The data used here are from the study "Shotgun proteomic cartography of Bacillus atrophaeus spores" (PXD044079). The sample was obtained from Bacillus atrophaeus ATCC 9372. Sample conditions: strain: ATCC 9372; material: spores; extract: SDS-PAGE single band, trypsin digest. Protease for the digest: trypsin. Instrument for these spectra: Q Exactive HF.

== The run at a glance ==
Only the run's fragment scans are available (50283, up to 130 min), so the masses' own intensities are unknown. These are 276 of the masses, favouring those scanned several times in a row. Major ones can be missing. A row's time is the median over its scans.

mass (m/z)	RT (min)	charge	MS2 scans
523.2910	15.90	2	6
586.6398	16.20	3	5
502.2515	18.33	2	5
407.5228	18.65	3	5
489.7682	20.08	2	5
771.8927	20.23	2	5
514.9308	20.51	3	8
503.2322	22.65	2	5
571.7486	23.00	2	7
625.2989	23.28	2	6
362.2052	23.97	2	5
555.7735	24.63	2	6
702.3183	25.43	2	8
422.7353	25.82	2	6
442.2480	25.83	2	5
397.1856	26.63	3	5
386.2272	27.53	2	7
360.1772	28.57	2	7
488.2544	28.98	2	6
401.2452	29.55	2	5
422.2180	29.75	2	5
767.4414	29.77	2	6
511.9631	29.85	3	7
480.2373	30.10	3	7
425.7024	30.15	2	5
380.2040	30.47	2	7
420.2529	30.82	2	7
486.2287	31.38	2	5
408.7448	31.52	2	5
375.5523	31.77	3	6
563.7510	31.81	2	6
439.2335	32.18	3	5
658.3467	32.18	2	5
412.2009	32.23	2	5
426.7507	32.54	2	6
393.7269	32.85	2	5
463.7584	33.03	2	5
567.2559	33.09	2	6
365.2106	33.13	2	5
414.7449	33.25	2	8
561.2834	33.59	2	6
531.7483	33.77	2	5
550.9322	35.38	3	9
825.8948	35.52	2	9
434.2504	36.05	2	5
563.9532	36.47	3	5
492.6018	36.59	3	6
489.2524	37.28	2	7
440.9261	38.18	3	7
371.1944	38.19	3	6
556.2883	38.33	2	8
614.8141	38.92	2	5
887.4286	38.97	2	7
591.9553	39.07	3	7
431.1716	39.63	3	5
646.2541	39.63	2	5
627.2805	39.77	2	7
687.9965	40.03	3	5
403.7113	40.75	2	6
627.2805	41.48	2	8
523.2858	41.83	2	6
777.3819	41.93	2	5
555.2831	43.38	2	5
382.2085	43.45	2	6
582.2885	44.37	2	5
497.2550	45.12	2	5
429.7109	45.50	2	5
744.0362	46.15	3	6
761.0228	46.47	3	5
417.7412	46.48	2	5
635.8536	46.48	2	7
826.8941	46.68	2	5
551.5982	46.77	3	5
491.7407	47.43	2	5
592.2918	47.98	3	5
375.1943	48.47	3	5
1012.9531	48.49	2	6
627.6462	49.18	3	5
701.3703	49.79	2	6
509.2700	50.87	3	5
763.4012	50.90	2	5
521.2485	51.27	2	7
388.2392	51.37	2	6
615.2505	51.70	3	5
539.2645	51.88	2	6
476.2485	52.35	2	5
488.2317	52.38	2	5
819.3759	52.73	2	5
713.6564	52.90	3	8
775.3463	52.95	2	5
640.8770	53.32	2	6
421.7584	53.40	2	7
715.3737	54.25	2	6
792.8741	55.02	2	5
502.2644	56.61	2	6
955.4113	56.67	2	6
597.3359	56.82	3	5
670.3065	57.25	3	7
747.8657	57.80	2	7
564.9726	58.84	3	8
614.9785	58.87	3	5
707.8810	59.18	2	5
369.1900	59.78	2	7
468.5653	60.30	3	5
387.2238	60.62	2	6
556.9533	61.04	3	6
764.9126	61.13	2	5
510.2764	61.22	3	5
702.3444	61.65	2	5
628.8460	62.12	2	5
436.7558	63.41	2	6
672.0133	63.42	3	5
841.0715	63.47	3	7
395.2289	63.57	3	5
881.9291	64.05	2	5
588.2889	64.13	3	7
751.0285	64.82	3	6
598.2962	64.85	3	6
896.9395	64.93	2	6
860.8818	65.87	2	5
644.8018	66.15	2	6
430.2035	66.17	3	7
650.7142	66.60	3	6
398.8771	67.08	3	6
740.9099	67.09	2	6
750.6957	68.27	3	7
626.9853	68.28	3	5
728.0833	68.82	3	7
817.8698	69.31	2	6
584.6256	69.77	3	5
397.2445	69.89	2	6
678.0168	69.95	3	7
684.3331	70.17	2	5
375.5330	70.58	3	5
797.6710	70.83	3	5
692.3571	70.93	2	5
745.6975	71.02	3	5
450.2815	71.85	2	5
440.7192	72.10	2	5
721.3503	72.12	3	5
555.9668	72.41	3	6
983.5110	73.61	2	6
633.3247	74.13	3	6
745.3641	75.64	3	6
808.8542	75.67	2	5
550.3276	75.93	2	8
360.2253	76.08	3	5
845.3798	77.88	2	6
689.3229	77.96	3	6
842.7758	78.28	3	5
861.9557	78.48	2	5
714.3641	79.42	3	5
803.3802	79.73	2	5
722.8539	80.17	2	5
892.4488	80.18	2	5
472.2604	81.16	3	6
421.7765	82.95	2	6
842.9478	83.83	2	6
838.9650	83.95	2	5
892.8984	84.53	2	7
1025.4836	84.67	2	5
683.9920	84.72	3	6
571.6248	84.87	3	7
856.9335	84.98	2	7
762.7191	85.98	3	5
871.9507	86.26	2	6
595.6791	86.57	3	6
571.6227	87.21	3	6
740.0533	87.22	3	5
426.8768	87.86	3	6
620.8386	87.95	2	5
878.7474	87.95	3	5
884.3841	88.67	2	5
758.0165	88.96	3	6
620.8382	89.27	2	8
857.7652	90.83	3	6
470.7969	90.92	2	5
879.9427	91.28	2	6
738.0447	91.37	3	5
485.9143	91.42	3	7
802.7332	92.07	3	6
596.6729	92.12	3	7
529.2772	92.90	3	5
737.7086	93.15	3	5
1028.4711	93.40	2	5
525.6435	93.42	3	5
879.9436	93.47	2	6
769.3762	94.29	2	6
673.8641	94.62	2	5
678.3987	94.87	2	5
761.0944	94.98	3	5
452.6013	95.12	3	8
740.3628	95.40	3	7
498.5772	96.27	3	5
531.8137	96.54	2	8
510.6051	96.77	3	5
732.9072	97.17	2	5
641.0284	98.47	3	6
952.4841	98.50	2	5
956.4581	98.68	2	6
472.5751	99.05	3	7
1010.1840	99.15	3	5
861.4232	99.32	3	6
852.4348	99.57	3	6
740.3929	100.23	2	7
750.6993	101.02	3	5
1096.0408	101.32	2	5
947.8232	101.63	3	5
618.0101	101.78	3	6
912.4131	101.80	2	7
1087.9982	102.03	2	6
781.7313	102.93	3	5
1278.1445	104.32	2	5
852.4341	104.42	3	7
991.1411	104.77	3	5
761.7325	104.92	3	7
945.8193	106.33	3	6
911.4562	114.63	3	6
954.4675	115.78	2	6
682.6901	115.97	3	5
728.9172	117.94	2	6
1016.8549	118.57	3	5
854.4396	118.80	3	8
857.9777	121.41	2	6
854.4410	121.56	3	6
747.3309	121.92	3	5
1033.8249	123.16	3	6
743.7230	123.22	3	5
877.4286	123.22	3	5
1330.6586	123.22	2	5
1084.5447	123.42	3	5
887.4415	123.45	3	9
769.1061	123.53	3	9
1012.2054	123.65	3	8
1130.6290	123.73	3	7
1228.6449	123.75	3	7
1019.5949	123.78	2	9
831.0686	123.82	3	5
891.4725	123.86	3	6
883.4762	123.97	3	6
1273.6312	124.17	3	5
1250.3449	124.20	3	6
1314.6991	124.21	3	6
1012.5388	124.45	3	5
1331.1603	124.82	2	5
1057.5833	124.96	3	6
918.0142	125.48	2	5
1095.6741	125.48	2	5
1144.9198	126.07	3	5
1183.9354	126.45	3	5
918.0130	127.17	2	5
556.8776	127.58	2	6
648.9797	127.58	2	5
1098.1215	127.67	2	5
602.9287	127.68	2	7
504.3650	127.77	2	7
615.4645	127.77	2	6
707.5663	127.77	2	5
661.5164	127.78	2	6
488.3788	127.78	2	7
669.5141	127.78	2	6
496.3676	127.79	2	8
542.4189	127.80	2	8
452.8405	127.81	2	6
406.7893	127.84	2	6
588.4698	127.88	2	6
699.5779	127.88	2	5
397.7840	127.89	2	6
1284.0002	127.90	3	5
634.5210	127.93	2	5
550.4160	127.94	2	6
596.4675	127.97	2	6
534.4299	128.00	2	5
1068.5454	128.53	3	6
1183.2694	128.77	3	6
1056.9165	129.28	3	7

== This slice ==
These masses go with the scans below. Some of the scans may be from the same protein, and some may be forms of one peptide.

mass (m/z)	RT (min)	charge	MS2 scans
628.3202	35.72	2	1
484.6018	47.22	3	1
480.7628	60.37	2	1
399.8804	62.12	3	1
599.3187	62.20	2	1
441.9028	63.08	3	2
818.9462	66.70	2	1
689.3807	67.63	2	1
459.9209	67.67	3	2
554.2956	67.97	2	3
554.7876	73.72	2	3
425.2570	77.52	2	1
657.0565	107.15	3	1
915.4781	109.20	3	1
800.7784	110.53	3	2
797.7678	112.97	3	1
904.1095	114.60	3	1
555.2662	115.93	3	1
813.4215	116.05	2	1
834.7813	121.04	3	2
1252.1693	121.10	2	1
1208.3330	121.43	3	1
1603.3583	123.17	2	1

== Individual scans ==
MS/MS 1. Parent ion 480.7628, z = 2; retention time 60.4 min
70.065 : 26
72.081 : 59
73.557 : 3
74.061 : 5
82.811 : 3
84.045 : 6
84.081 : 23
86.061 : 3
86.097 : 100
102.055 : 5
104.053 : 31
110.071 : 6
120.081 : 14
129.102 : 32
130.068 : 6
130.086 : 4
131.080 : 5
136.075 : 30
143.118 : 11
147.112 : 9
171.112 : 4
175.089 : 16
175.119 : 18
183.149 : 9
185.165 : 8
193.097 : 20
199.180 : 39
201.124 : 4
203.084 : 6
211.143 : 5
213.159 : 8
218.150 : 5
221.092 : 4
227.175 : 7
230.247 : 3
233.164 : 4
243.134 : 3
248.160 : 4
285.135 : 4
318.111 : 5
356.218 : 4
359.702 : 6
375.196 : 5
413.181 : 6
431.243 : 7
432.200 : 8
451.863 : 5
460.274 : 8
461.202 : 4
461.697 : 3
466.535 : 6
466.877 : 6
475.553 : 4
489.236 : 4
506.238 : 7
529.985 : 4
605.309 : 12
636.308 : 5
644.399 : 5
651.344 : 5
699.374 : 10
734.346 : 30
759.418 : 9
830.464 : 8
Labelled peaks: y1 +R (175.119), y3 +AE (375.196), y4 +M (506.238), y5 +V (605.309), y6 +E (734.346), b2 +II (227.175), b3 +E (356.218), a2 (199.180), int. IE (243.134), imm. V (72.081), imm. E-H2O (84.045), imm. L/I (86.097), imm. E (102.055), imm. M (104.053)
Leading candidate: IIEVMAER
Confidence: 99%
Protein: DegV family protein (BATR1942_03170, A0ABM5LUK0)
Probable co-eluting peptide: MADAILEAK (2+), giving y1 (147.112), b2 (203.084), y2 (218.150), b3 (318.111), y4 (460.274), y6 (644.399), y7 (759.418), y8 (830.464)

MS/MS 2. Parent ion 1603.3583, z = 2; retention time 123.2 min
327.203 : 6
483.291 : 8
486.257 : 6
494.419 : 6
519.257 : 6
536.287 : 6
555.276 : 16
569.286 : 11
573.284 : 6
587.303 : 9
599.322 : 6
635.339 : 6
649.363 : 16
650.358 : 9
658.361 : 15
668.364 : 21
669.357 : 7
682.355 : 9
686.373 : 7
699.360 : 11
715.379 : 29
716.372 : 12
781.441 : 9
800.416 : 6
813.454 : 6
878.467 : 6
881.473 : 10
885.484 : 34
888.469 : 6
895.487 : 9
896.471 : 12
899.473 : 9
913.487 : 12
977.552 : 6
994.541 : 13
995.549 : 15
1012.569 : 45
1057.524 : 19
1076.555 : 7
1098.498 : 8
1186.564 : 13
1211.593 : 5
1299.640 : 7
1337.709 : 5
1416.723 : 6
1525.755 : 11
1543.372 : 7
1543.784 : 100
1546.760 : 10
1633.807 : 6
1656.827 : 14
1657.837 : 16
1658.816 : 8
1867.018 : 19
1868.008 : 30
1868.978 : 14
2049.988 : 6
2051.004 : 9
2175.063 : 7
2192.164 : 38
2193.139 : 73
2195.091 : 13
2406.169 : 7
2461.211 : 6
Labelled peaks: y5 (658.361), y6 +G (715.379), y8 +GI (885.484), y10 +GD (1057.524), y11 +E (1186.564), y12 +I (1299.640), y14 +PF (1543.784), y17 +PII (1867.018), y20 +PNN (2192.164), b6 (587.303), b7 +V (686.373), b9 +LN (913.487), b10 +V (1012.569), b13 +PNN (1337.709), y14-H2O (1525.755), b6-H2O (569.286), b7-H2O (668.364), b8-H2O (781.441), b9-H2O (895.487), b9-NH3 (896.471), b10-H2O (994.541), b10-NH3 (995.549), b14-H2O (1416.723), int. VLN (327.203), int. PNNPI (536.287), int. PNNPII (649.363), y17 13C (1868.008)
Leading candidate: ITVTDGVLNVPNNPIIPFIEGDGIGPDIWK as its M+2 isotope
Confidence: 90%
Protein: Isocitrate dehydrogenase [NADP] (BATR1942_12350, A0ABM5M049)

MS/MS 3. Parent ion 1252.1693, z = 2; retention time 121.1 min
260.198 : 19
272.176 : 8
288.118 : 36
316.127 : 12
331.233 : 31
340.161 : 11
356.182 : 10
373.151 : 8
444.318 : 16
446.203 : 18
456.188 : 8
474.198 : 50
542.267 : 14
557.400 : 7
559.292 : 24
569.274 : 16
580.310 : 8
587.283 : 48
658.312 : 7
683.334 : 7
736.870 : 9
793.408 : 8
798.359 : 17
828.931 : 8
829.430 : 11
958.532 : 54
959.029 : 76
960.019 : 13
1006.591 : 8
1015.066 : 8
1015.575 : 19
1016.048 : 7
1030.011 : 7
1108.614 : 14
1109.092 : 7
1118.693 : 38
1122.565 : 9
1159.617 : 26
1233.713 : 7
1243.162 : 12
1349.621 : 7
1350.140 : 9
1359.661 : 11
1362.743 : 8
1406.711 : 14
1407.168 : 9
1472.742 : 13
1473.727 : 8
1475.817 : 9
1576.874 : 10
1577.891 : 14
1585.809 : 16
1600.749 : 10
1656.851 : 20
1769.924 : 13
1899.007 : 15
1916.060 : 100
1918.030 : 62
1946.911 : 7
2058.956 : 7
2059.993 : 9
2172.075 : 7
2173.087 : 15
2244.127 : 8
Labelled peaks: y2 +IK (260.198), y3 +A (331.233), y4 +I (444.318), y5 +L (557.400), y9 (1118.693), y10 +D (1233.713), y11 +E (1362.743), y13 +TL (1576.874), y16 +PNQ (1916.060), y16²⁺ (958.532), y17²⁺ +L (1015.066), b3 +TGE (288.118), b4 +W (474.198), b5 +L (587.283), b17²⁺ (1030.011), b18 +I (2172.075), y16-NH3 (1899.007), b4-H2O (456.188), b5-H2O (569.274), b10-H2O (1122.565), a4 (446.203), precursor-NH3²⁺ (1243.162), int. EW (316.127), int. PNQ (340.161), int. GEW (373.151), int. PNQTLE (683.334), y16²⁺ 13C (959.029), y17²⁺ 13C (1015.575), b18 13C (2173.087)
Leading candidate: TGEWLPNQTLEDIREYLIAIK as its M+1 isotope
Confidence: 98%
Protein: Isocitrate dehydrogenase [NADP] (BATR1942_12350, A0ABM5M049)

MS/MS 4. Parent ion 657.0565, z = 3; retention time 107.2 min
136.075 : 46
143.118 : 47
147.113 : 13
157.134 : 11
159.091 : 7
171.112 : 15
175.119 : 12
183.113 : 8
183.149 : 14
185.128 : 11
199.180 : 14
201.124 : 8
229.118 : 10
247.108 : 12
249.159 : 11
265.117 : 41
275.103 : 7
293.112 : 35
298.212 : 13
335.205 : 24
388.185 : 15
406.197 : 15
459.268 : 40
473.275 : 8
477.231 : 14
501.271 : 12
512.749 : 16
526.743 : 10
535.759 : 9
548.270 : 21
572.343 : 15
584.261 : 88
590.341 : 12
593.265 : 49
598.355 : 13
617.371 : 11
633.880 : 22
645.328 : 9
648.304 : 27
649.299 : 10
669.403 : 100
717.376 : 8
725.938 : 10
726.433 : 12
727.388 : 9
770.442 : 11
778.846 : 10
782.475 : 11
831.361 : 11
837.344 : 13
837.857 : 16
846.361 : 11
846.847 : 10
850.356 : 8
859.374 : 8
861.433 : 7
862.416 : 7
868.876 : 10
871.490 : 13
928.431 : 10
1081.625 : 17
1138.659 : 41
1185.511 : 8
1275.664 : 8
Labelled peaks: y1 +R (175.119), y5 (459.268), y6 +I (572.343), y7 +P (669.403), y7²⁺ (335.205), y8 +T (770.442), y9 +T (871.490), y11 +PL (1081.625), y12 +G (1138.659), y13²⁺ +K (633.880), y15²⁺ +AI (725.938), y16²⁺ +I (782.475), b2 +EY (293.112), b3 +L (406.197), b2-H2O (275.103), b3-H2O (388.185), b4-H2O (501.271), a2 (265.117), int. IG-CO (143.118), int. IA-CO (157.134), int. IG (171.112), int. IA (185.128), int. LIA (298.212), imm. Y (136.075), y15²⁺ 13C (726.433)
Leading candidate: EYLIAIKGPLTTPIGGGIR
Confidence: 99%
Protein: Isocitrate dehydrogenase [NADP] (BATR1942_12350, A0ABM5M049)

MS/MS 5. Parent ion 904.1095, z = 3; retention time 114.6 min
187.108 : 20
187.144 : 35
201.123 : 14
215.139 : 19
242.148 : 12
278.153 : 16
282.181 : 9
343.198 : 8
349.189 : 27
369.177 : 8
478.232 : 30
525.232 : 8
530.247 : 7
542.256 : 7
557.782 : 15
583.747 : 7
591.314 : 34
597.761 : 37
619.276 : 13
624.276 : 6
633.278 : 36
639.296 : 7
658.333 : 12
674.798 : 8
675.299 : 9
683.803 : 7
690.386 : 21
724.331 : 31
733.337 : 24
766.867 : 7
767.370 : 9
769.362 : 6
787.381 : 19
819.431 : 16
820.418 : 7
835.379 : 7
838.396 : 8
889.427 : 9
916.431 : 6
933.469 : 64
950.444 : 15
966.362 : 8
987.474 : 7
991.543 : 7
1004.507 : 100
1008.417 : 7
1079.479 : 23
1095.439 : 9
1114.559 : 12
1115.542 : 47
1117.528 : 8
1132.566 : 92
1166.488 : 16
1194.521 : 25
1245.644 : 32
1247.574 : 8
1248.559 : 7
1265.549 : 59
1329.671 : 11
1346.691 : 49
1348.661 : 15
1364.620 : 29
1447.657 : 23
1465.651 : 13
Labelled peaks: y2 +MK (278.153), y3 +A (349.189), y4 +E (478.232), y5 +L (591.314), y6 +V (690.386), y7 +E (819.431), y8 +N (933.469), y9 +A (1004.507), y10 +Q (1132.566), y11 +I (1245.644), y12 +T (1346.691), b2 +VS (187.108), b5 +LDD (530.247), b6 +K (658.333), b7 +E (787.381), b8 +Y (950.444), b9 +E (1079.479), b10 +D (1194.521), b10²⁺ (597.761), b11 +A (1265.549), b11²⁺ (633.278), b12 +V (1364.620), b13²⁺ +T (733.337), b16²⁺ +IQA (889.427), y9-NH3 (987.474), y10-H2O (1114.559), y10-NH3 (1115.542), y10-H2O²⁺ (557.782), y12-NH3 (1329.671), b3-H2O (282.181), b11-H2O²⁺ (624.276), b13-H2O (1447.657), b13-H2O²⁺ (724.331), int. TI-CO (187.144), int. SL (201.123), int. TI (215.139), int. IQ (242.148), int. TIQ (343.198)
Leading candidate: VSLDDKEYEDAVTIQANEVLEAMK
Confidence: 99%
Protein: DegV family protein (BATR1942_03170, A0ABM5LUK0)

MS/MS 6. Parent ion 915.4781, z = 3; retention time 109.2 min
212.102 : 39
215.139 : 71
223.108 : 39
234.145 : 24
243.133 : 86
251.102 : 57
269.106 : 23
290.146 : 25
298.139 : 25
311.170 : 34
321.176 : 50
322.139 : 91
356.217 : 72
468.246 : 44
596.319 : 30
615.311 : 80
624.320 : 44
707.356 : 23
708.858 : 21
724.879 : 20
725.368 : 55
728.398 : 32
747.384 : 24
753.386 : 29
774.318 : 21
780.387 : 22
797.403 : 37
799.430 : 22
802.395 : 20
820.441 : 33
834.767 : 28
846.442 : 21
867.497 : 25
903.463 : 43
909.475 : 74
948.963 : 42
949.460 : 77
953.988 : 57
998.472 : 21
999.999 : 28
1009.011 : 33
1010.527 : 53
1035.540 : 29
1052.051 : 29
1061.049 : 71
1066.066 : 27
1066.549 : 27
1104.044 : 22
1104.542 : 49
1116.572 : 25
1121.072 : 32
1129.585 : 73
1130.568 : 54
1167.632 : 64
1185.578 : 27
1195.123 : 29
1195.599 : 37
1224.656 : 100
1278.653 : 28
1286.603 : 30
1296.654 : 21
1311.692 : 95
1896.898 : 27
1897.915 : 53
Labelled peaks: y2 +SK (234.145), y3 +S (321.176), y4 +F (468.246), y5 +F (615.311), y6 +I (728.398), y7 +A (799.430), y11 (1167.632), y12 +G (1224.656), y13 +S (1311.692), y14²⁺ +H (724.879), y17²⁺ +VGS (846.442), y20²⁺ +GSA (953.988), y21²⁺ +I (1010.527), y22²⁺ +T (1061.049), y23²⁺ +H (1129.585), y25³⁺ +IM (834.767), b2 +EI (243.133), b3 +I (356.217), b5 +MH (624.320), b6 +T (725.368), b13 (1296.654), b21²⁺ (1009.011), y22-H2O²⁺ (1052.051), y23-NH3²⁺ (1121.072), b6-H2O (707.356), b7-H2O (820.441), b10-H2O (1035.540), b12-H2O²⁺ (596.319), b13-H2O (1278.653), b16-H2O²⁺ (780.387), b21-H2O²⁺ (999.999), a2 (215.139), precursor-H2O³⁺ (909.475), int. GPG (212.102), int. MH (269.106), int. FSS (322.139)
Leading candidate: EIIMHTIGSAVGSHSGPGTLAIFFSSK
Confidence: 99%
Protein: DegV family protein (BATR1942_03170, A0ABM5LUK0)

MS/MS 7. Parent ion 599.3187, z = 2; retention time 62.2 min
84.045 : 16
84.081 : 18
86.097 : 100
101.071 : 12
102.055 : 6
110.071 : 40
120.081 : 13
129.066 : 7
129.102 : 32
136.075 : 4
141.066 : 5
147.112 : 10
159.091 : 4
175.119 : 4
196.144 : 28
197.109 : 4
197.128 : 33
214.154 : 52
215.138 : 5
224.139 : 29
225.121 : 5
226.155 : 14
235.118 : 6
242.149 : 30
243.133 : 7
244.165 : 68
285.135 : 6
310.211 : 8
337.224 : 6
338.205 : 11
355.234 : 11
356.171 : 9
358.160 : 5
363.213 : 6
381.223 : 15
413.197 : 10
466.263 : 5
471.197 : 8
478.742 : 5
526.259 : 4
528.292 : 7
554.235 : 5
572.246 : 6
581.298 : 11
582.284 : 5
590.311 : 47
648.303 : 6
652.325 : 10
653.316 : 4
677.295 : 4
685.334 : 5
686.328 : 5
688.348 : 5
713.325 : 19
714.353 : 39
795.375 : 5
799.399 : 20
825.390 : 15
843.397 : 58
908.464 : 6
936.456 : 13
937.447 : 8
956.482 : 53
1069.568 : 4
Labelled peaks: y1 +K (147.112), y2 +P (244.165), y3 +H (381.223), y4 +F (528.292), y6 +DA (714.353), y7 +E (843.397), y8 +I (956.482), y8²⁺ (478.742), y9 +L (1069.568), b2 +QL (242.149), b3 +I (355.234), b9²⁺ (526.259), y1-H2O (129.102), y2-H2O (226.155), y3-H2O (363.213), y7-H2O (825.390), y7-H2O²⁺ (413.197), b2-H2O (224.139), b2-NH3 (225.121), b3-H2O (337.224), b3-NH3 (338.205), b4-H2O (466.263), b6-H2O (652.325), b6-NH3 (653.316), b7-H2O (799.399), b8-H2O (936.456), b8-NH3 (937.447), a1 (101.071), a2 (214.154), precursor-H2O²⁺ (590.311), int. IE-CO (215.138), int. HP (235.118), int. IE (243.133), int. FH (285.135), int. AFH (356.171), int. IED (358.160), int. DAFH (471.197), imm. E-H2O (84.045), imm. K-NH3 (84.081), imm. L/I (86.097), imm. E (102.055), imm. H (110.071), imm. F (120.081)
Leading candidate: QLIEDAFHPK
Confidence: 99%
Protein: DegV family protein (BATR1942_03170, A0ABM5LUK0)

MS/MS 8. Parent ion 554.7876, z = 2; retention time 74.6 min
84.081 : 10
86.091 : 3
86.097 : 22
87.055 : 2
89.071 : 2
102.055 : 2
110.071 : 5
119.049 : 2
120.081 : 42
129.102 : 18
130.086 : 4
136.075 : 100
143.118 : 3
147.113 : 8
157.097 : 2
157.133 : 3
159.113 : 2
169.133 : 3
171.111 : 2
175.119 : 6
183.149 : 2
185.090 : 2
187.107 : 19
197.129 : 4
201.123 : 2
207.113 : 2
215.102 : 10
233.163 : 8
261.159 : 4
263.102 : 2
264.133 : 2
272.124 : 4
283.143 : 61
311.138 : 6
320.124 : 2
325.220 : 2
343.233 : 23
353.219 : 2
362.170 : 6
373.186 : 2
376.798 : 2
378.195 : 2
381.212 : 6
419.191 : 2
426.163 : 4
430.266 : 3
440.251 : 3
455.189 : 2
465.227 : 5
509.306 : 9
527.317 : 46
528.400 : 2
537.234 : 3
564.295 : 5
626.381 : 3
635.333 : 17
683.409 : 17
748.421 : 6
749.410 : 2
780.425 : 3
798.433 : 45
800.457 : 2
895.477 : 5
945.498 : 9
Labelled peaks: y1 +K (147.113), y3 +PV (343.233), y4 +S (430.266), y5 +P (527.317), y6 +V (626.381), y7 +G (683.409), y8 +N(+0.98) (798.433), y9 +F (945.498), b2 +YF (311.138), b3 +N(+0.98) (426.163), y1-H2O (129.102), y1-NH3 (130.086), y3-H2O (325.220), y5-H2O (509.306), y8-H2O (780.425), a2 (283.143), int. GV (157.097), int. VP-CO (169.133), int. PS (185.090), int. VP (197.129), int. FN(+0.98) (263.102), int. N(+0.98)GV (272.124), int. FN(+0.98)G (320.124), int. VPSP (381.212), int. FN(+0.98)GV (419.191), imm. K-NH3 (84.081), imm. F (120.081), imm. Y (136.075)
Leading candidate: YFN(+0.98)GVPSPVK
Confidence: 99%
Protein: Isocitrate dehydrogenase [NADP] (BATR1942_12350, A0ABM5M049)

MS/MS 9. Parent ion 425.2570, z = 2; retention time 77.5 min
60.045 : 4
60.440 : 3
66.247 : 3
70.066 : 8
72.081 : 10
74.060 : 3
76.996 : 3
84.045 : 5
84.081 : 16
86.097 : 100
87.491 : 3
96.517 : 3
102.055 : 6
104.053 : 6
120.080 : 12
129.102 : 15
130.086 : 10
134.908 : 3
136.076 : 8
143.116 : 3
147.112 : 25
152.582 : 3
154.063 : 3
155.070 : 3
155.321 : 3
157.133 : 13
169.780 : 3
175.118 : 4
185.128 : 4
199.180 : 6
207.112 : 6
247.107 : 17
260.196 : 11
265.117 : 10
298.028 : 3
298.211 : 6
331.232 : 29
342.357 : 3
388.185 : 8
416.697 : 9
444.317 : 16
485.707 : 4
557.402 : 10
Labelled peaks: y1 +K (147.112), y2 +I (260.196), y3 +A (331.232), y4 +I (444.317), y5 +L (557.402), y1-H2O (129.102), y1-NH3 (130.086), b3-H2O (388.185), a1 (102.055), a2 (265.117), int. IA-CO (157.133), int. IA (185.128), int. LIA (298.211), imm. E-H2O (84.045), imm. K-NH3 (84.081), imm. L/I (86.097), imm. Y (136.076)
Leading candidate: EYLIAIK
Confidence: 99%
Protein: Isocitrate dehydrogenase [NADP] (BATR1942_12350, A0ABM5M049)

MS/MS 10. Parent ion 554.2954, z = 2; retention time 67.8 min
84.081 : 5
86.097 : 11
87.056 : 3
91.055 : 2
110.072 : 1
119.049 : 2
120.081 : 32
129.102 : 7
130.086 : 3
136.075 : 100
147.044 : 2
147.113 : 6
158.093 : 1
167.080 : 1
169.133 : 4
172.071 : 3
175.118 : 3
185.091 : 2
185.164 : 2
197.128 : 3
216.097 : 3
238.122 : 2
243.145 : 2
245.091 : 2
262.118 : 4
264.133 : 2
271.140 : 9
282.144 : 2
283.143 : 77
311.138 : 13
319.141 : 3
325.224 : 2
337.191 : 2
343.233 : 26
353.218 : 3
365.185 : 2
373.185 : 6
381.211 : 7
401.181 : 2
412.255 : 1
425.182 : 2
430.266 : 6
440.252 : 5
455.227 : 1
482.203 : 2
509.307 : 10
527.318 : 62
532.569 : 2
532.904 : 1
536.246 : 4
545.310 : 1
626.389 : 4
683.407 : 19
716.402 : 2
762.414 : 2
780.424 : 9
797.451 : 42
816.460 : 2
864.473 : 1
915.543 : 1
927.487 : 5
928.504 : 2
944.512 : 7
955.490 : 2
Compared with scan 8, the neutral mass is about 0.98 Da lighter. Recurring here: that scan's b2, y1, y3, y4, y5, y6 and y7. Shifted by that mass: scan 8's b3 to 425.182, y8 to 797.451, y9 to 944.512.
Labelled peaks: y1 +K (147.113), y3 +PV (343.233), y4 +S (430.266), y5 +P (527.318), y6 +V (626.389), y7 +G (683.407), y8 +N (797.451), y9 +F (944.512), b2 +YF (311.138), b3 +N (425.182), b4 +G (482.203), y1-H2O (129.102), y1-NH3 (130.086), y3-H2O (325.224), y4-H2O (412.255), y5-H2O (509.307), y8-NH3 (780.424), y9-NH3 (927.487), a2 (283.143), int. PS-H2O (167.080), int. VP-CO (169.133), int. NG (172.071), int. PS (185.091), int. VP (197.128), int. FN (262.118), int. PSP-H2O (264.133), int. NGV (271.140), int. PSP (282.144), int. FNG (319.141), int. VPSP (381.211), imm. K-NH3 (84.081), imm. N (87.056), imm. F (120.081), imm. Y (136.075)
Leading candidate: YFNGVPSPVK
Confidence: 99%
Protein: Isocitrate dehydrogenase [NADP] (BATR1942_12350, A0ABM5M049)

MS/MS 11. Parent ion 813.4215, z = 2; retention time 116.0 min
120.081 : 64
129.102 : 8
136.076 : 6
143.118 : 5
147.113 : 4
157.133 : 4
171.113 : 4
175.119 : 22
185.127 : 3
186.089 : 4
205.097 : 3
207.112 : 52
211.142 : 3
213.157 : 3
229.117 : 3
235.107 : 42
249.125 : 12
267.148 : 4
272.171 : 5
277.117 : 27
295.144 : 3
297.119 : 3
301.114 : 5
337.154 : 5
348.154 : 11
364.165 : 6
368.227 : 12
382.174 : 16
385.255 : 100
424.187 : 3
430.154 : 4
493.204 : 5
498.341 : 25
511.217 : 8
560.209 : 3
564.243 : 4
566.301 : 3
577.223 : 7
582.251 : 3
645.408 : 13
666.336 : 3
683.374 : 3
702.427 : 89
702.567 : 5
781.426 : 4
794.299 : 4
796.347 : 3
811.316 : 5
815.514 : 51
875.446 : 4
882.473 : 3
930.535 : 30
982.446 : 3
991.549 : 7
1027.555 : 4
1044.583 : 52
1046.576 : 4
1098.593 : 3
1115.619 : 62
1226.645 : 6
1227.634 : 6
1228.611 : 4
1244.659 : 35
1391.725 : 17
Labelled peaks: y1 +R (175.119), y3 +PL (385.255), y4 +I (498.341), y5 +F (645.408), y6 +G (702.427), y7 +I (815.514), y8 +D (930.535), y9 +N (1044.583), y10 +A (1115.619), y11 +E (1244.659), y12 +F (1391.725), b2 +SF (235.107), b3 +F (382.174), b4 +E (511.217), b5 +A (582.251), b7 +ND (811.316), y3-NH3 (368.227), y9-NH3 (1027.555), y10-NH3 (1098.593), y11-H2O (1226.645), y11-NH3 (1227.634), b3-H2O (364.165), b4-H2O (493.204), b5-H2O (564.243), b7-NH3 (794.299), a2 (207.112), int. IG-CO (143.118), int. IG (171.113), int. AN (186.089), int. GF (205.097), int. IP (211.142), int. DI (229.117), int. FE-CO (249.125), int. FF-CO (267.148), int. FE (277.117), int. FF (295.144), int. AND (301.114), int. FEA (348.154), int. FFE (424.187), int. EAND (430.154), imm. F (120.081)
Leading candidate: SFFEANDIGFIPLR
Confidence: 99%
Protein: DegV family protein (BATR1942_03170, A0ABM5LUK0)

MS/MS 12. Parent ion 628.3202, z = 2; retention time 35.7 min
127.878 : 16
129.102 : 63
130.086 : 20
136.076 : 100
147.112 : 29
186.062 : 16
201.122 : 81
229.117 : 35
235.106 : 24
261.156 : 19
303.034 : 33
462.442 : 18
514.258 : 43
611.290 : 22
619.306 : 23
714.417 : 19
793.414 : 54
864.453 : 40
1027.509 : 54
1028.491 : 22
Labelled peaks: y1 +K (147.112), y2 +N (261.156), y7 (793.414), y8 +A (864.453), y9 +Y (1027.509), y9²⁺ (514.258), b2 +EV (229.117), y1-H2O (129.102), y1-NH3 (130.086), a2 (201.122), precursor-H2O²⁺ (619.306), int. YA (235.106), imm. Y (136.076)
Leading candidate: EVYAGEKAFNK
Confidence: 99%
Protein: Isocitrate dehydrogenase [NADP] (BATR1942_12350, A0ABM5M049)

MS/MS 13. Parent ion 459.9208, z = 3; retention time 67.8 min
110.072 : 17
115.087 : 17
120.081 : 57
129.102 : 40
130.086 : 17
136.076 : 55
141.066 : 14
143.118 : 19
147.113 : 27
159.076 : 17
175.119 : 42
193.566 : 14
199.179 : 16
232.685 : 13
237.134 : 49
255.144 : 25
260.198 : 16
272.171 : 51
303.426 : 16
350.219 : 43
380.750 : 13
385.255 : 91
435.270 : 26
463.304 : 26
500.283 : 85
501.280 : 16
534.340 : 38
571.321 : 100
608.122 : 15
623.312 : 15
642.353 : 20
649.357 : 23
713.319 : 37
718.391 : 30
Labelled peaks: y1 +R (175.119), y2 +P (272.171), y3 +L (385.255), y4 +D (500.283), y5 +A (571.321), y6 +A (642.353), b2 +VH (237.134), b3 +L (350.219), b4 +I (463.304), b5 +A (534.340), y2-NH3 (255.144), b7-H2O (718.391), int. SA-H2O (141.066), int. SA (159.076), int. HLIA (435.270), imm. H (110.072)
Leading candidate: VHLIADSAADLPR
Confidence: 99%
Protein: DegV family protein (BATR1942_03170, A0ABM5LUK0)

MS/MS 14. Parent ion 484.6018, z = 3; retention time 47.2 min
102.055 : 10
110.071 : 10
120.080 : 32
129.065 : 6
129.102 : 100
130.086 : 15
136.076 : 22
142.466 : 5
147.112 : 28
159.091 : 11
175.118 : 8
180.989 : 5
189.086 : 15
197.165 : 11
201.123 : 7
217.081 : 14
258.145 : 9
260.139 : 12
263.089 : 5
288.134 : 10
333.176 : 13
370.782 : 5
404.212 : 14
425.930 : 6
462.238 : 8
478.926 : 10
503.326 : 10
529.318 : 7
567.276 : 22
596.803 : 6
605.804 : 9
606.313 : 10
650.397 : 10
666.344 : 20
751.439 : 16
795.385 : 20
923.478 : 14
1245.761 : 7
Labelled peaks: y1 +K (147.112), y3 +GE (333.176), y4 +A (404.212), y5 +Y (567.276), y6 +V (666.344), y7 +E (795.385), y8 +K (923.478), y8²⁺ (462.238), y10²⁺ +TW (605.804), b4 (529.318), y1-H2O (129.102), y1-NH3 (130.086), y2-H2O (258.145), y10-H2O²⁺ (596.803), precursor-NH3³⁺ (478.926), int. AG (129.065), int. TW-CO (260.139), int. TW (288.134), imm. E (102.055), imm. Y (136.076), imm. W (159.091)
Leading candidate: KITWKEVYAGEK
Confidence: 99%
Protein: Isocitrate dehydrogenase [NADP] (BATR1942_12350, A0ABM5M049)

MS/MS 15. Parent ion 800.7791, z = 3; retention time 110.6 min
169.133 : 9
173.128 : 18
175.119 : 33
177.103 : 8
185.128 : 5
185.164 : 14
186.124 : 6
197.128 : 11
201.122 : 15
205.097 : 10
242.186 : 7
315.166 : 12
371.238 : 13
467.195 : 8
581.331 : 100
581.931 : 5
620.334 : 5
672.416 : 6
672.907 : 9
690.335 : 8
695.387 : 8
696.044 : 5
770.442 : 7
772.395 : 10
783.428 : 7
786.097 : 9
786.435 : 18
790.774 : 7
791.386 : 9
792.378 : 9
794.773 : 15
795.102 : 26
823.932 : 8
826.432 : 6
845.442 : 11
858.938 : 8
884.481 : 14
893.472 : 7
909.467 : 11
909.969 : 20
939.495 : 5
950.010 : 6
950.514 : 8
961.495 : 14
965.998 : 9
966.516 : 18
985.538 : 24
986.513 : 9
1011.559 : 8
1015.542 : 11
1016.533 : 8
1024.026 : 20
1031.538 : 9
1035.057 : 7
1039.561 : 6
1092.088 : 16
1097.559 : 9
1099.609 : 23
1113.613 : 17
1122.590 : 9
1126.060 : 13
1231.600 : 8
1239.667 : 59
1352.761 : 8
Labelled peaks: y1 +R (175.119), y3 +PV (371.238), y3²⁺ (186.124), y9²⁺ (581.331), y11²⁺ +LD (695.387), y13²⁺ +QE (823.932), b2 +SL (201.122), b3 +N (315.166), b9 (1011.559), b11 +LD (1239.667), b11²⁺ (620.334), b12 +L (1352.761), b17²⁺ (1015.542), b19²⁺ +PV (1113.613), y6-NH3 (783.428), y7-NH3 (884.481), y8-NH3 (1031.538), y14-NH3²⁺ (893.472), y15-NH3²⁺ (950.010), y16-NH3²⁺ (985.538), y17-NH3²⁺ (1035.057), y18-NH3²⁺ (1092.088), a2 (173.128), precursor-H2O³⁺ (794.773), precursor-NH3³⁺ (795.102), int. PV-CO (169.133), int. AL (185.128), int. PV (197.128), y15-NH3²⁺ 13C (950.514)
Leading candidate: SLNVALRQELDLFTC(+57.02)LRPVR
Confidence: 90%
Protein: Isocitrate dehydrogenase [NADP] (BATR1942_12350, A0ABM5M049)

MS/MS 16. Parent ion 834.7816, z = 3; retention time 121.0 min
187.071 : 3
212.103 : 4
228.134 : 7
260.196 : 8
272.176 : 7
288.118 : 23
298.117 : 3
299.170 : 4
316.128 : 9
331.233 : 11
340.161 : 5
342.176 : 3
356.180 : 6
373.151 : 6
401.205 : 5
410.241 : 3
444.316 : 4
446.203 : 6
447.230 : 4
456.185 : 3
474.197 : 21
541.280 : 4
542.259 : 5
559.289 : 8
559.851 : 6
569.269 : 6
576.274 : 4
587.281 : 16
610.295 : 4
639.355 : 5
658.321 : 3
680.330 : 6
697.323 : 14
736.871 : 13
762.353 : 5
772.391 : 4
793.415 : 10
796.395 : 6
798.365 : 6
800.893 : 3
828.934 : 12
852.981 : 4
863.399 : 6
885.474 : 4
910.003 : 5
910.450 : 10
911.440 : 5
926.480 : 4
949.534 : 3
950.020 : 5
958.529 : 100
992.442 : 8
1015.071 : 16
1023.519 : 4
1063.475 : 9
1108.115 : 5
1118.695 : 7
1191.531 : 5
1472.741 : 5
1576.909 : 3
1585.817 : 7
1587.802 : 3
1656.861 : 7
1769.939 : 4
Compared with scan 9, the neutral mass is about 1652.82 Da heavier. The peaks in common include scan 9's y2, y3 and y4.
Labelled peaks: y2 +IK (260.196), y3 +A (331.233), y4 +I (444.316), y9 (1118.695), y9²⁺ (559.851), y13 (1576.909), y14²⁺ +Q (852.981), y15²⁺ +N (910.003), y16²⁺ +P (958.529), y17²⁺ +L (1015.071), y18²⁺ +W (1108.115), b3 +TGE (288.118), b4 +W (474.197), b5 +L (587.281), y16-H2O²⁺ (949.534), y16-NH3²⁺ (950.020), b4-H2O (456.185), b5-H2O (569.269), a4 (446.203), a5 (559.289), int. GE (187.071), int. PN (212.103), int. EW-H2O (298.117), int. EW (316.128), int. PNQ (340.161), int. GEW (373.151)
Leading candidate: TGEWLPNQTLEDIREYLIAIK
Confidence: 99%
Protein: Isocitrate dehydrogenase [NADP] (BATR1942_12350, A0ABM5M049)
Probable co-eluting peptide: INAVEMLMPALQQAETWQESGR (3+), giving b2 (228.134), b3 (299.170), y5 (576.274), b6 (658.321), y6 (762.353), y7 (863.399), y8 (992.442), y9 (1063.475)

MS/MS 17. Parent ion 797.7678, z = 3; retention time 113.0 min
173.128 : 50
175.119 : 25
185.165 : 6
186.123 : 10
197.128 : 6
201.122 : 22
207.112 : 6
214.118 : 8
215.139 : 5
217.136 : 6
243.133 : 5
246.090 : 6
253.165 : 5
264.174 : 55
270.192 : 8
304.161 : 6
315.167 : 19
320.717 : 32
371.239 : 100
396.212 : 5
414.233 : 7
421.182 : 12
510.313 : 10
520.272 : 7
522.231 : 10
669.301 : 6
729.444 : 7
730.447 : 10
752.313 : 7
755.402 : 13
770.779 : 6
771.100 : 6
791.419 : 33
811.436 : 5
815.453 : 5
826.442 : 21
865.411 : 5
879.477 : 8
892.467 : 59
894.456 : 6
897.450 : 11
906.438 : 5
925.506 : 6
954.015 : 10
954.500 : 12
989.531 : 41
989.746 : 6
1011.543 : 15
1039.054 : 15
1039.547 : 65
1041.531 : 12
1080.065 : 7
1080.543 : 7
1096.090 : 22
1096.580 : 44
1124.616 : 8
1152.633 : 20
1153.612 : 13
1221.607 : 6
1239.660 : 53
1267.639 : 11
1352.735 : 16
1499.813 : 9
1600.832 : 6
Relative to scan 15, this peptide measures about 9.03 Da lighter. Shared peaks include that scan's b2, b3, b9, b11, b12, y1, y3 and y3²⁺.
Labelled peaks: y1 +R (175.119), y3 +PV (371.239), y3²⁺ (186.123), y4²⁺ +R (264.174), y5²⁺ +L (320.717), y6 +C(+47.98) (791.419), y6²⁺ (396.212), y7 +T (892.467), y8 +F (1039.547), y8²⁺ (520.272), y9 +L (1152.633), y10 +D (1267.639), y12²⁺ +EL (755.402), y15²⁺ +LRQ (954.015), y16²⁺ +A (989.531), y17²⁺ +V (1039.054), y18²⁺ +N (1096.090), b2 +SL (201.122), b3 +N (315.167), b4 +V (414.233), b9 (1011.543), b11 +LD (1239.660), b12 +L (1352.735), b13 +F (1499.813), y4-NH3 (510.313), a2 (173.128), int. PV (197.128), int. NV (214.118), int. EL-CO (215.139), int. EL (243.133), int. LR (270.192), int. TC(+47.98)LR (522.231)
Leading candidate: SLNVALRQELDLFTC(+47.98)LRPVR
Confidence: 90%
Protein: Isocitrate dehydrogenase [NADP] (BATR1942_12350, A0ABM5M049)

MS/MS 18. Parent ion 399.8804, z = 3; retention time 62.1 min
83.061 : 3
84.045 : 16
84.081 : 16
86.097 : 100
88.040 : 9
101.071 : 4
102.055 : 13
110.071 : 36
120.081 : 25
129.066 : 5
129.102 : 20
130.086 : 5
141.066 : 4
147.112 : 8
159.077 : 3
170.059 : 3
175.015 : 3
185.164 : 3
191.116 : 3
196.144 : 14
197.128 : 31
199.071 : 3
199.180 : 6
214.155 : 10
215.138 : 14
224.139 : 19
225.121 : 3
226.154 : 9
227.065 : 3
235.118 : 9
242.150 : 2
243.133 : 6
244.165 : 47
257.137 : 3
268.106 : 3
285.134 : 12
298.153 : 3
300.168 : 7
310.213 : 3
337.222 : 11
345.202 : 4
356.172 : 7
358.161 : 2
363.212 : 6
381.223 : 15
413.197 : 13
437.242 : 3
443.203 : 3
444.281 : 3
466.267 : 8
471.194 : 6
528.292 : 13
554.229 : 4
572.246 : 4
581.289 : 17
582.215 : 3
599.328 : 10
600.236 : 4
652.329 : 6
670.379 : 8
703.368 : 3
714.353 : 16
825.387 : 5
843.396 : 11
The same neutral mass as scan 7, at another charge and at about the same time. Shared peaks include scan 7's b2, y1, y2, y3, y4, y6 and y7.
Labelled peaks: y1 +K (147.112), y2 +P (244.165), y3 +H (381.223), y3²⁺ (191.116), y4 +F (528.292), y5 +A (599.328), y5²⁺ (300.168), y6 +D (714.353), y7 +E (843.396), b2 +QL (242.150), y1-H2O (129.102), y1-NH3 (130.086), y2-H2O (226.154), y3-H2O (363.212), y7-H2O (825.387), y7-H2O²⁺ (413.197), b2-H2O (224.139), b2-NH3 (225.121), b3-H2O (337.222), b4-H2O (466.267), b5-H2O (581.289), b6-H2O (652.329), a1 (101.071), a2 (214.155), int. IE-CO (215.138), int. HP (235.118), int. IE (243.133), int. FH-CO (257.137), int. FH (285.134), int. AFH (356.172), int. IED (358.161), int. DAFH (471.194), imm. E-H2O (84.045), imm. K-NH3 (84.081), imm. L/I (86.097), imm. D (88.040), imm. E (102.055), imm. H (110.071), imm. F (120.081)
Leading candidate: QLIEDAFHPK
Confidence: 99%
Protein: DegV family protein (BATR1942_03170, A0ABM5LUK0)

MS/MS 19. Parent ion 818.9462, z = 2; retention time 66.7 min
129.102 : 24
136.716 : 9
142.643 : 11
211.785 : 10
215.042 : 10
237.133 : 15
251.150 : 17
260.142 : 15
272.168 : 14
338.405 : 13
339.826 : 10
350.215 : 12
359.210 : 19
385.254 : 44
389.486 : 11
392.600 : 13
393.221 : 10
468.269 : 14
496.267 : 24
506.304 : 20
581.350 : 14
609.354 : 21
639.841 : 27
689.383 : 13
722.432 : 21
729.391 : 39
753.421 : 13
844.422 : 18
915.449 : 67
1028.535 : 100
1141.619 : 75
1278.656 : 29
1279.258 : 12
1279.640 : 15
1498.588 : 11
Relative to scan 13, the neutral mass is about 259.14 Da heavier. The peaks in common include that scan's y2 and y3. Moved by the same mass: that scan's b2 to 496.267 (b4 here), b3 to 609.354 (b5 here), b4 to 722.432 (b6 here).
Labelled peaks: y2 +PR (272.168), y3 +L (385.254), y7 (729.391), y8 +D (844.422), y9 +A (915.449), y10 +I (1028.535), y11 +L (1141.619), y12 +H (1278.656), y12²⁺ (639.841), y13²⁺ +V (689.383), y14²⁺ +K (753.421), b2 +MK (260.142), b3 +V (359.210), b4 +H (496.267), b5 +L (609.354), b6 +I (722.432), int. VH (237.133), int. HL (251.150), int. VHL (350.215)
Leading candidate: MKVHLIADSAADLPR
Confidence: 99%
Protein: DegV family protein (BATR1942_03170, A0ABM5LUK0)

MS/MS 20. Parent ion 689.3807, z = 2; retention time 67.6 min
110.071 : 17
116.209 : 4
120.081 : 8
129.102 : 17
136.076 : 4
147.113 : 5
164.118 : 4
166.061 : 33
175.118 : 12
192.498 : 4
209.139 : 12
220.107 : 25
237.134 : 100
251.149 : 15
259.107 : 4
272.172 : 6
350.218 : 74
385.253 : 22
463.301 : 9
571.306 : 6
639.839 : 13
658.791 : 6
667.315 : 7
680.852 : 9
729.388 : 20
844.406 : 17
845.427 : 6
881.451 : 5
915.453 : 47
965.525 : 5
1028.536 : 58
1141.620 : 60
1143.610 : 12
The same neutral mass as scan 13, in a different charge state and at about the same time. The peaks in common include scan 13's b2, b3, b4, y1, y2 and y3.
Labelled peaks: y1 +R (175.118), y2 +P (272.172), y3 +L (385.253), y7 (729.388), y8 +D (844.406), y9 +A (915.453), y10 +I (1028.536), y11 +L (1141.620), y11²⁺ (571.306), y12²⁺ +H (639.839), b2 +VH (237.134), b3 +L (350.218), b4 +I (463.301), a2 (209.139), int. HL (251.149), imm. H (110.071)
Leading candidate: VHLIADSAADLPR
Confidence: 99%
Protein: DegV family protein (BATR1942_03170, A0ABM5LUK0)

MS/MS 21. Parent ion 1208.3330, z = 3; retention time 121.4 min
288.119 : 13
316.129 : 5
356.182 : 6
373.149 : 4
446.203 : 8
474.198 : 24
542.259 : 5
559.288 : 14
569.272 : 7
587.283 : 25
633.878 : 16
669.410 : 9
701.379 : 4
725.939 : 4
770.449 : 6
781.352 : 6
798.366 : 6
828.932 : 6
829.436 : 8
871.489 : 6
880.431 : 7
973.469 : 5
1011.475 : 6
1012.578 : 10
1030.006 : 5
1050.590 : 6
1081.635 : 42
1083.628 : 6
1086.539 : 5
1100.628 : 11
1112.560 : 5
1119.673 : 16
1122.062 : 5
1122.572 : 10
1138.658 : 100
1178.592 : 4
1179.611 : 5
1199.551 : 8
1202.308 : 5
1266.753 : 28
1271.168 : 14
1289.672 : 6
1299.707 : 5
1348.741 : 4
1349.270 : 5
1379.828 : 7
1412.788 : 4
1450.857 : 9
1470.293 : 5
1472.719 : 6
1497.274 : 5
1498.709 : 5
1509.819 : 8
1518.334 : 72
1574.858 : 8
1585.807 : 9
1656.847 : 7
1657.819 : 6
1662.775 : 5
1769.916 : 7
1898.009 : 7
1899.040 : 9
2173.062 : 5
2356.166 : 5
Labelled peaks: y7 (669.410), y8 +T (770.449), y9 +T (871.489), y11 +PL (1081.635), y12 +G (1138.658), y13 +K (1266.753), y13²⁺ (633.878), y14 +I (1379.828), y15 +A (1450.857), y15²⁺ (725.939), y21²⁺ (1119.673), y26²⁺ (1412.788), y28²⁺ +PN (1518.334), b3 +TGE (288.119), b4 +W (474.198), b5 +L (587.283), b7 +PN (798.366), b16²⁺ (973.469), b17²⁺ +L (1030.006), b18²⁺ +I (1086.539), b19²⁺ +A (1122.062), b20²⁺ +I (1178.592), b22²⁺ +KG (1271.168), y28-NH3²⁺ (1509.819), b5-H2O (569.272), b7-NH3 (781.352), b10-H2O (1122.572), a4 (446.203), a5 (559.288), precursor-NH3³⁺ (1202.308), int. EW (316.129), int. GEW (373.149)
Leading candidate: TGEWLPNQTLEDIREYLIAIKGPLTTPIGGGIR as its M+1 isotope
Confidence: 90%
Protein: Isocitrate dehydrogenase [NADP] (BATR1942_12350, A0ABM5M049)

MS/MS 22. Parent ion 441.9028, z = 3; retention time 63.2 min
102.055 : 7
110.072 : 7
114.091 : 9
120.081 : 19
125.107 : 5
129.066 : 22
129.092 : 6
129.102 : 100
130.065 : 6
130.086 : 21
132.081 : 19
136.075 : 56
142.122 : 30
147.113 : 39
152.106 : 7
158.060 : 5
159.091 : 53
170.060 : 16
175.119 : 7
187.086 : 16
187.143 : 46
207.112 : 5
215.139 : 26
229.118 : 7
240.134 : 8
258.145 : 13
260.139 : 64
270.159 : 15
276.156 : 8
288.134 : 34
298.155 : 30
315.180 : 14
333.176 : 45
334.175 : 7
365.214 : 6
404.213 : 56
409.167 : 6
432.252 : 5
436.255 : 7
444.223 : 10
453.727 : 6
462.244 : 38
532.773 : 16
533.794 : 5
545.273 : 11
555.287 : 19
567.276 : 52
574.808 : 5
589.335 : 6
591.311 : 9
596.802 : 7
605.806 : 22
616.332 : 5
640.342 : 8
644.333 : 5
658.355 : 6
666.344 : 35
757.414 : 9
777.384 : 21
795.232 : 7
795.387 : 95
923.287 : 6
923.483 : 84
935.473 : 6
Relative to scan 14, this peptide measures about 128.10 Da lighter. Shared peaks include that scan's y3, y4, y5, y6, y7, y8, y8²⁺ and y10²⁺.
Labelled peaks: y1 +K (147.113), y2 +E (276.156), y3 +G (333.176), y4 +A (404.213), y5 +Y (567.276), y6 +V (666.344), y7 +E (795.387), y8 +K (923.483), y8²⁺ (462.244), y9²⁺ +W (555.287), y10²⁺ +T (605.806), b2 +IT (215.139), b5 +WKE (658.355), y1-H2O (129.102), y1-NH3 (130.086), y2-H2O (258.145), y8-NH3²⁺ (453.727), y10-H2O²⁺ (596.802), b5-H2O (640.342), a2 (187.143), int. AG (129.066), int. EV (229.118), int. TW-CO (260.139), int. TW (288.134), int. WK (315.180), int. VYA (334.175), int. WKE (444.223), int. TWKE (545.273), imm. E (102.055), imm. Y (136.075), imm. W (159.091)
Leading candidate: ITWKEVYAGEK
Confidence: 99%
Protein: Isocitrate dehydrogenase [NADP] (BATR1942_12350, A0ABM5M049)

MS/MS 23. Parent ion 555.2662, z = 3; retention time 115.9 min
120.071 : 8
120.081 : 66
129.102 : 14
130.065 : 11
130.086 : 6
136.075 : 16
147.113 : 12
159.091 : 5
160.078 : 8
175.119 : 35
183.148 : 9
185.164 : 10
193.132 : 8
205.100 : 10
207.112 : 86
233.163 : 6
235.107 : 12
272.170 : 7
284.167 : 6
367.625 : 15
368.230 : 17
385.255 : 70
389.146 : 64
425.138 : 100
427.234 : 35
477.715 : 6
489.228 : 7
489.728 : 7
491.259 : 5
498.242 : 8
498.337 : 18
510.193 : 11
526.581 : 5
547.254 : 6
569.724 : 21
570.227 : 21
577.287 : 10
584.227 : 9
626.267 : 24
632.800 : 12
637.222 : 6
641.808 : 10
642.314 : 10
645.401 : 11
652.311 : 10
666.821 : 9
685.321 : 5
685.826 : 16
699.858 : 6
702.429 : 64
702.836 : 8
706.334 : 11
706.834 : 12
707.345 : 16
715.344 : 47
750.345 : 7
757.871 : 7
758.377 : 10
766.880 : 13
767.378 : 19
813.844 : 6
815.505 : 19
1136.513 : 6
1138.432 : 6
Compared with scan 11, this peptide measures about 37.95 Da heavier. Recurring here: scan 11's b2, y1, y3, y4, y5, y6 and y7.
Labelled peaks: y1 +R (175.119), y3 +PL (385.255), y3²⁺ (193.132), y4 +I (498.337), y5 +F (645.401), y6 +G (702.429), y7 +I (815.505), y10²⁺ +AND(+37.95) (577.287), y11²⁺ +E (641.808), y12²⁺ +F (715.344), b2 +SF (235.107), y3-NH3 (368.230), y11-H2O²⁺ (632.800), y12-H2O²⁺ (706.334), y12-NH3²⁺ (706.834), a2 (207.112), imm. F (120.081), y11²⁺ 13C (642.314)
Leading candidate: SFFEANDIGFIPLR, carrying a calcium ion in place of two protons (+37.947 Da) at an undetermined site
Confidence: 90%
Protein: DegV family protein (BATR1942_03170, A0ABM5LUK0)

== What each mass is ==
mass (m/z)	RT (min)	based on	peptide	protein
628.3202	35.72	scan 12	EVYAGEKAFNK	Isocitrate dehydrogenase [NADP] (A0ABM5M049)
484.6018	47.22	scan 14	KITWKEVYAGEK	Isocitrate dehydrogenase [NADP] (A0ABM5M049)
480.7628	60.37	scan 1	IIEVMAER	DegV family protein (A0ABM5LUK0)
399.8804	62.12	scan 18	QLIEDAFHPK	DegV family protein (A0ABM5LUK0)
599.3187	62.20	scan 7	QLIEDAFHPK	DegV family protein (A0ABM5LUK0)
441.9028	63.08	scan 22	ITWKEVYAGEK	Isocitrate dehydrogenase [NADP] (A0ABM5M049)
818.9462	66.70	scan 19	MKVHLIADSAADLPR	DegV family protein (A0ABM5LUK0)
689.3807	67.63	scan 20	VHLIADSAADLPR	DegV family protein (A0ABM5LUK0)
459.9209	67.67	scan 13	VHLIADSAADLPR	DegV family protein (A0ABM5LUK0)
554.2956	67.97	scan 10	YFNGVPSPVK	Isocitrate dehydrogenase [NADP] (A0ABM5M049)
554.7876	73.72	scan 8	YFN(+0.98)GVPSPVK	Isocitrate dehydrogenase [NADP] (A0ABM5M049)
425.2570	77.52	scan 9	EYLIAIK	Isocitrate dehydrogenase [NADP] (A0ABM5M049)
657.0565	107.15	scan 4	EYLIAIKGPLTTPIGGGIR	Isocitrate dehydrogenase [NADP] (A0ABM5M049)
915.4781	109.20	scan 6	EIIMHTIGSAVGSHSGPGTLAIFFSSK	DegV family protein (A0ABM5LUK0)
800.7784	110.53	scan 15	SLNVALRQELDLFTC(+57.02)LRPVR	Isocitrate dehydrogenase [NADP] (A0ABM5M049)
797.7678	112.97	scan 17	SLNVALRQELDLFTC(+47.98)LRPVR	Isocitrate dehydrogenase [NADP] (A0ABM5M049)
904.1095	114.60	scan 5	VSLDDKEYEDAVTIQANEVLEAMK	DegV family protein (A0ABM5LUK0)
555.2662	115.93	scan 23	SFFEANDIGFIPLR and a calcium ion in place of two protons (+37.947 Da), position not fixed by the fragments	DegV family protein (A0ABM5LUK0)
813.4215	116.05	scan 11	SFFEANDIGFIPLR	DegV family protein (A0ABM5LUK0)
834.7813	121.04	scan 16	TGEWLPNQTLEDIREYLIAIK	Isocitrate dehydrogenase [NADP] (A0ABM5M049)
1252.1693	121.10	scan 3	TGEWLPNQTLEDIREYLIAIK as its M+1 isotope	Isocitrate dehydrogenase [NADP] (A0ABM5M049)
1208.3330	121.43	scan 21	TGEWLPNQTLEDIREYLIAIKGPLTTPIGGGIR as its M+1 isotope	Isocitrate dehydrogenase [NADP] (A0ABM5M049)
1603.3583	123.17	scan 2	ITVTDGVLNVPNNPIIPFIEGDGIGPDIWK as its M+2 isotope	Isocitrate dehydrogenase [NADP] (A0ABM5M049)

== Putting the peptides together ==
- Scans 1, 5, 6, 7, 11, 13, 18, 19, 20 and 23: 7 peptides of DegV family protein (BATR1942_03170, A0ABM5LUK0). These scans cover residues 1-53, 215-222 and 247-283 of its 284 residues.
- Scans 2, 3, 4, 8, 9, 10, 12, 14, 15, 16, 17, 21 and 22: 10 peptides of Isocitrate dehydrogenase [NADP] (BATR1942_12350, A0ABM5M049). These scans cover residues 7-36 and 55-133 of its 423 residues.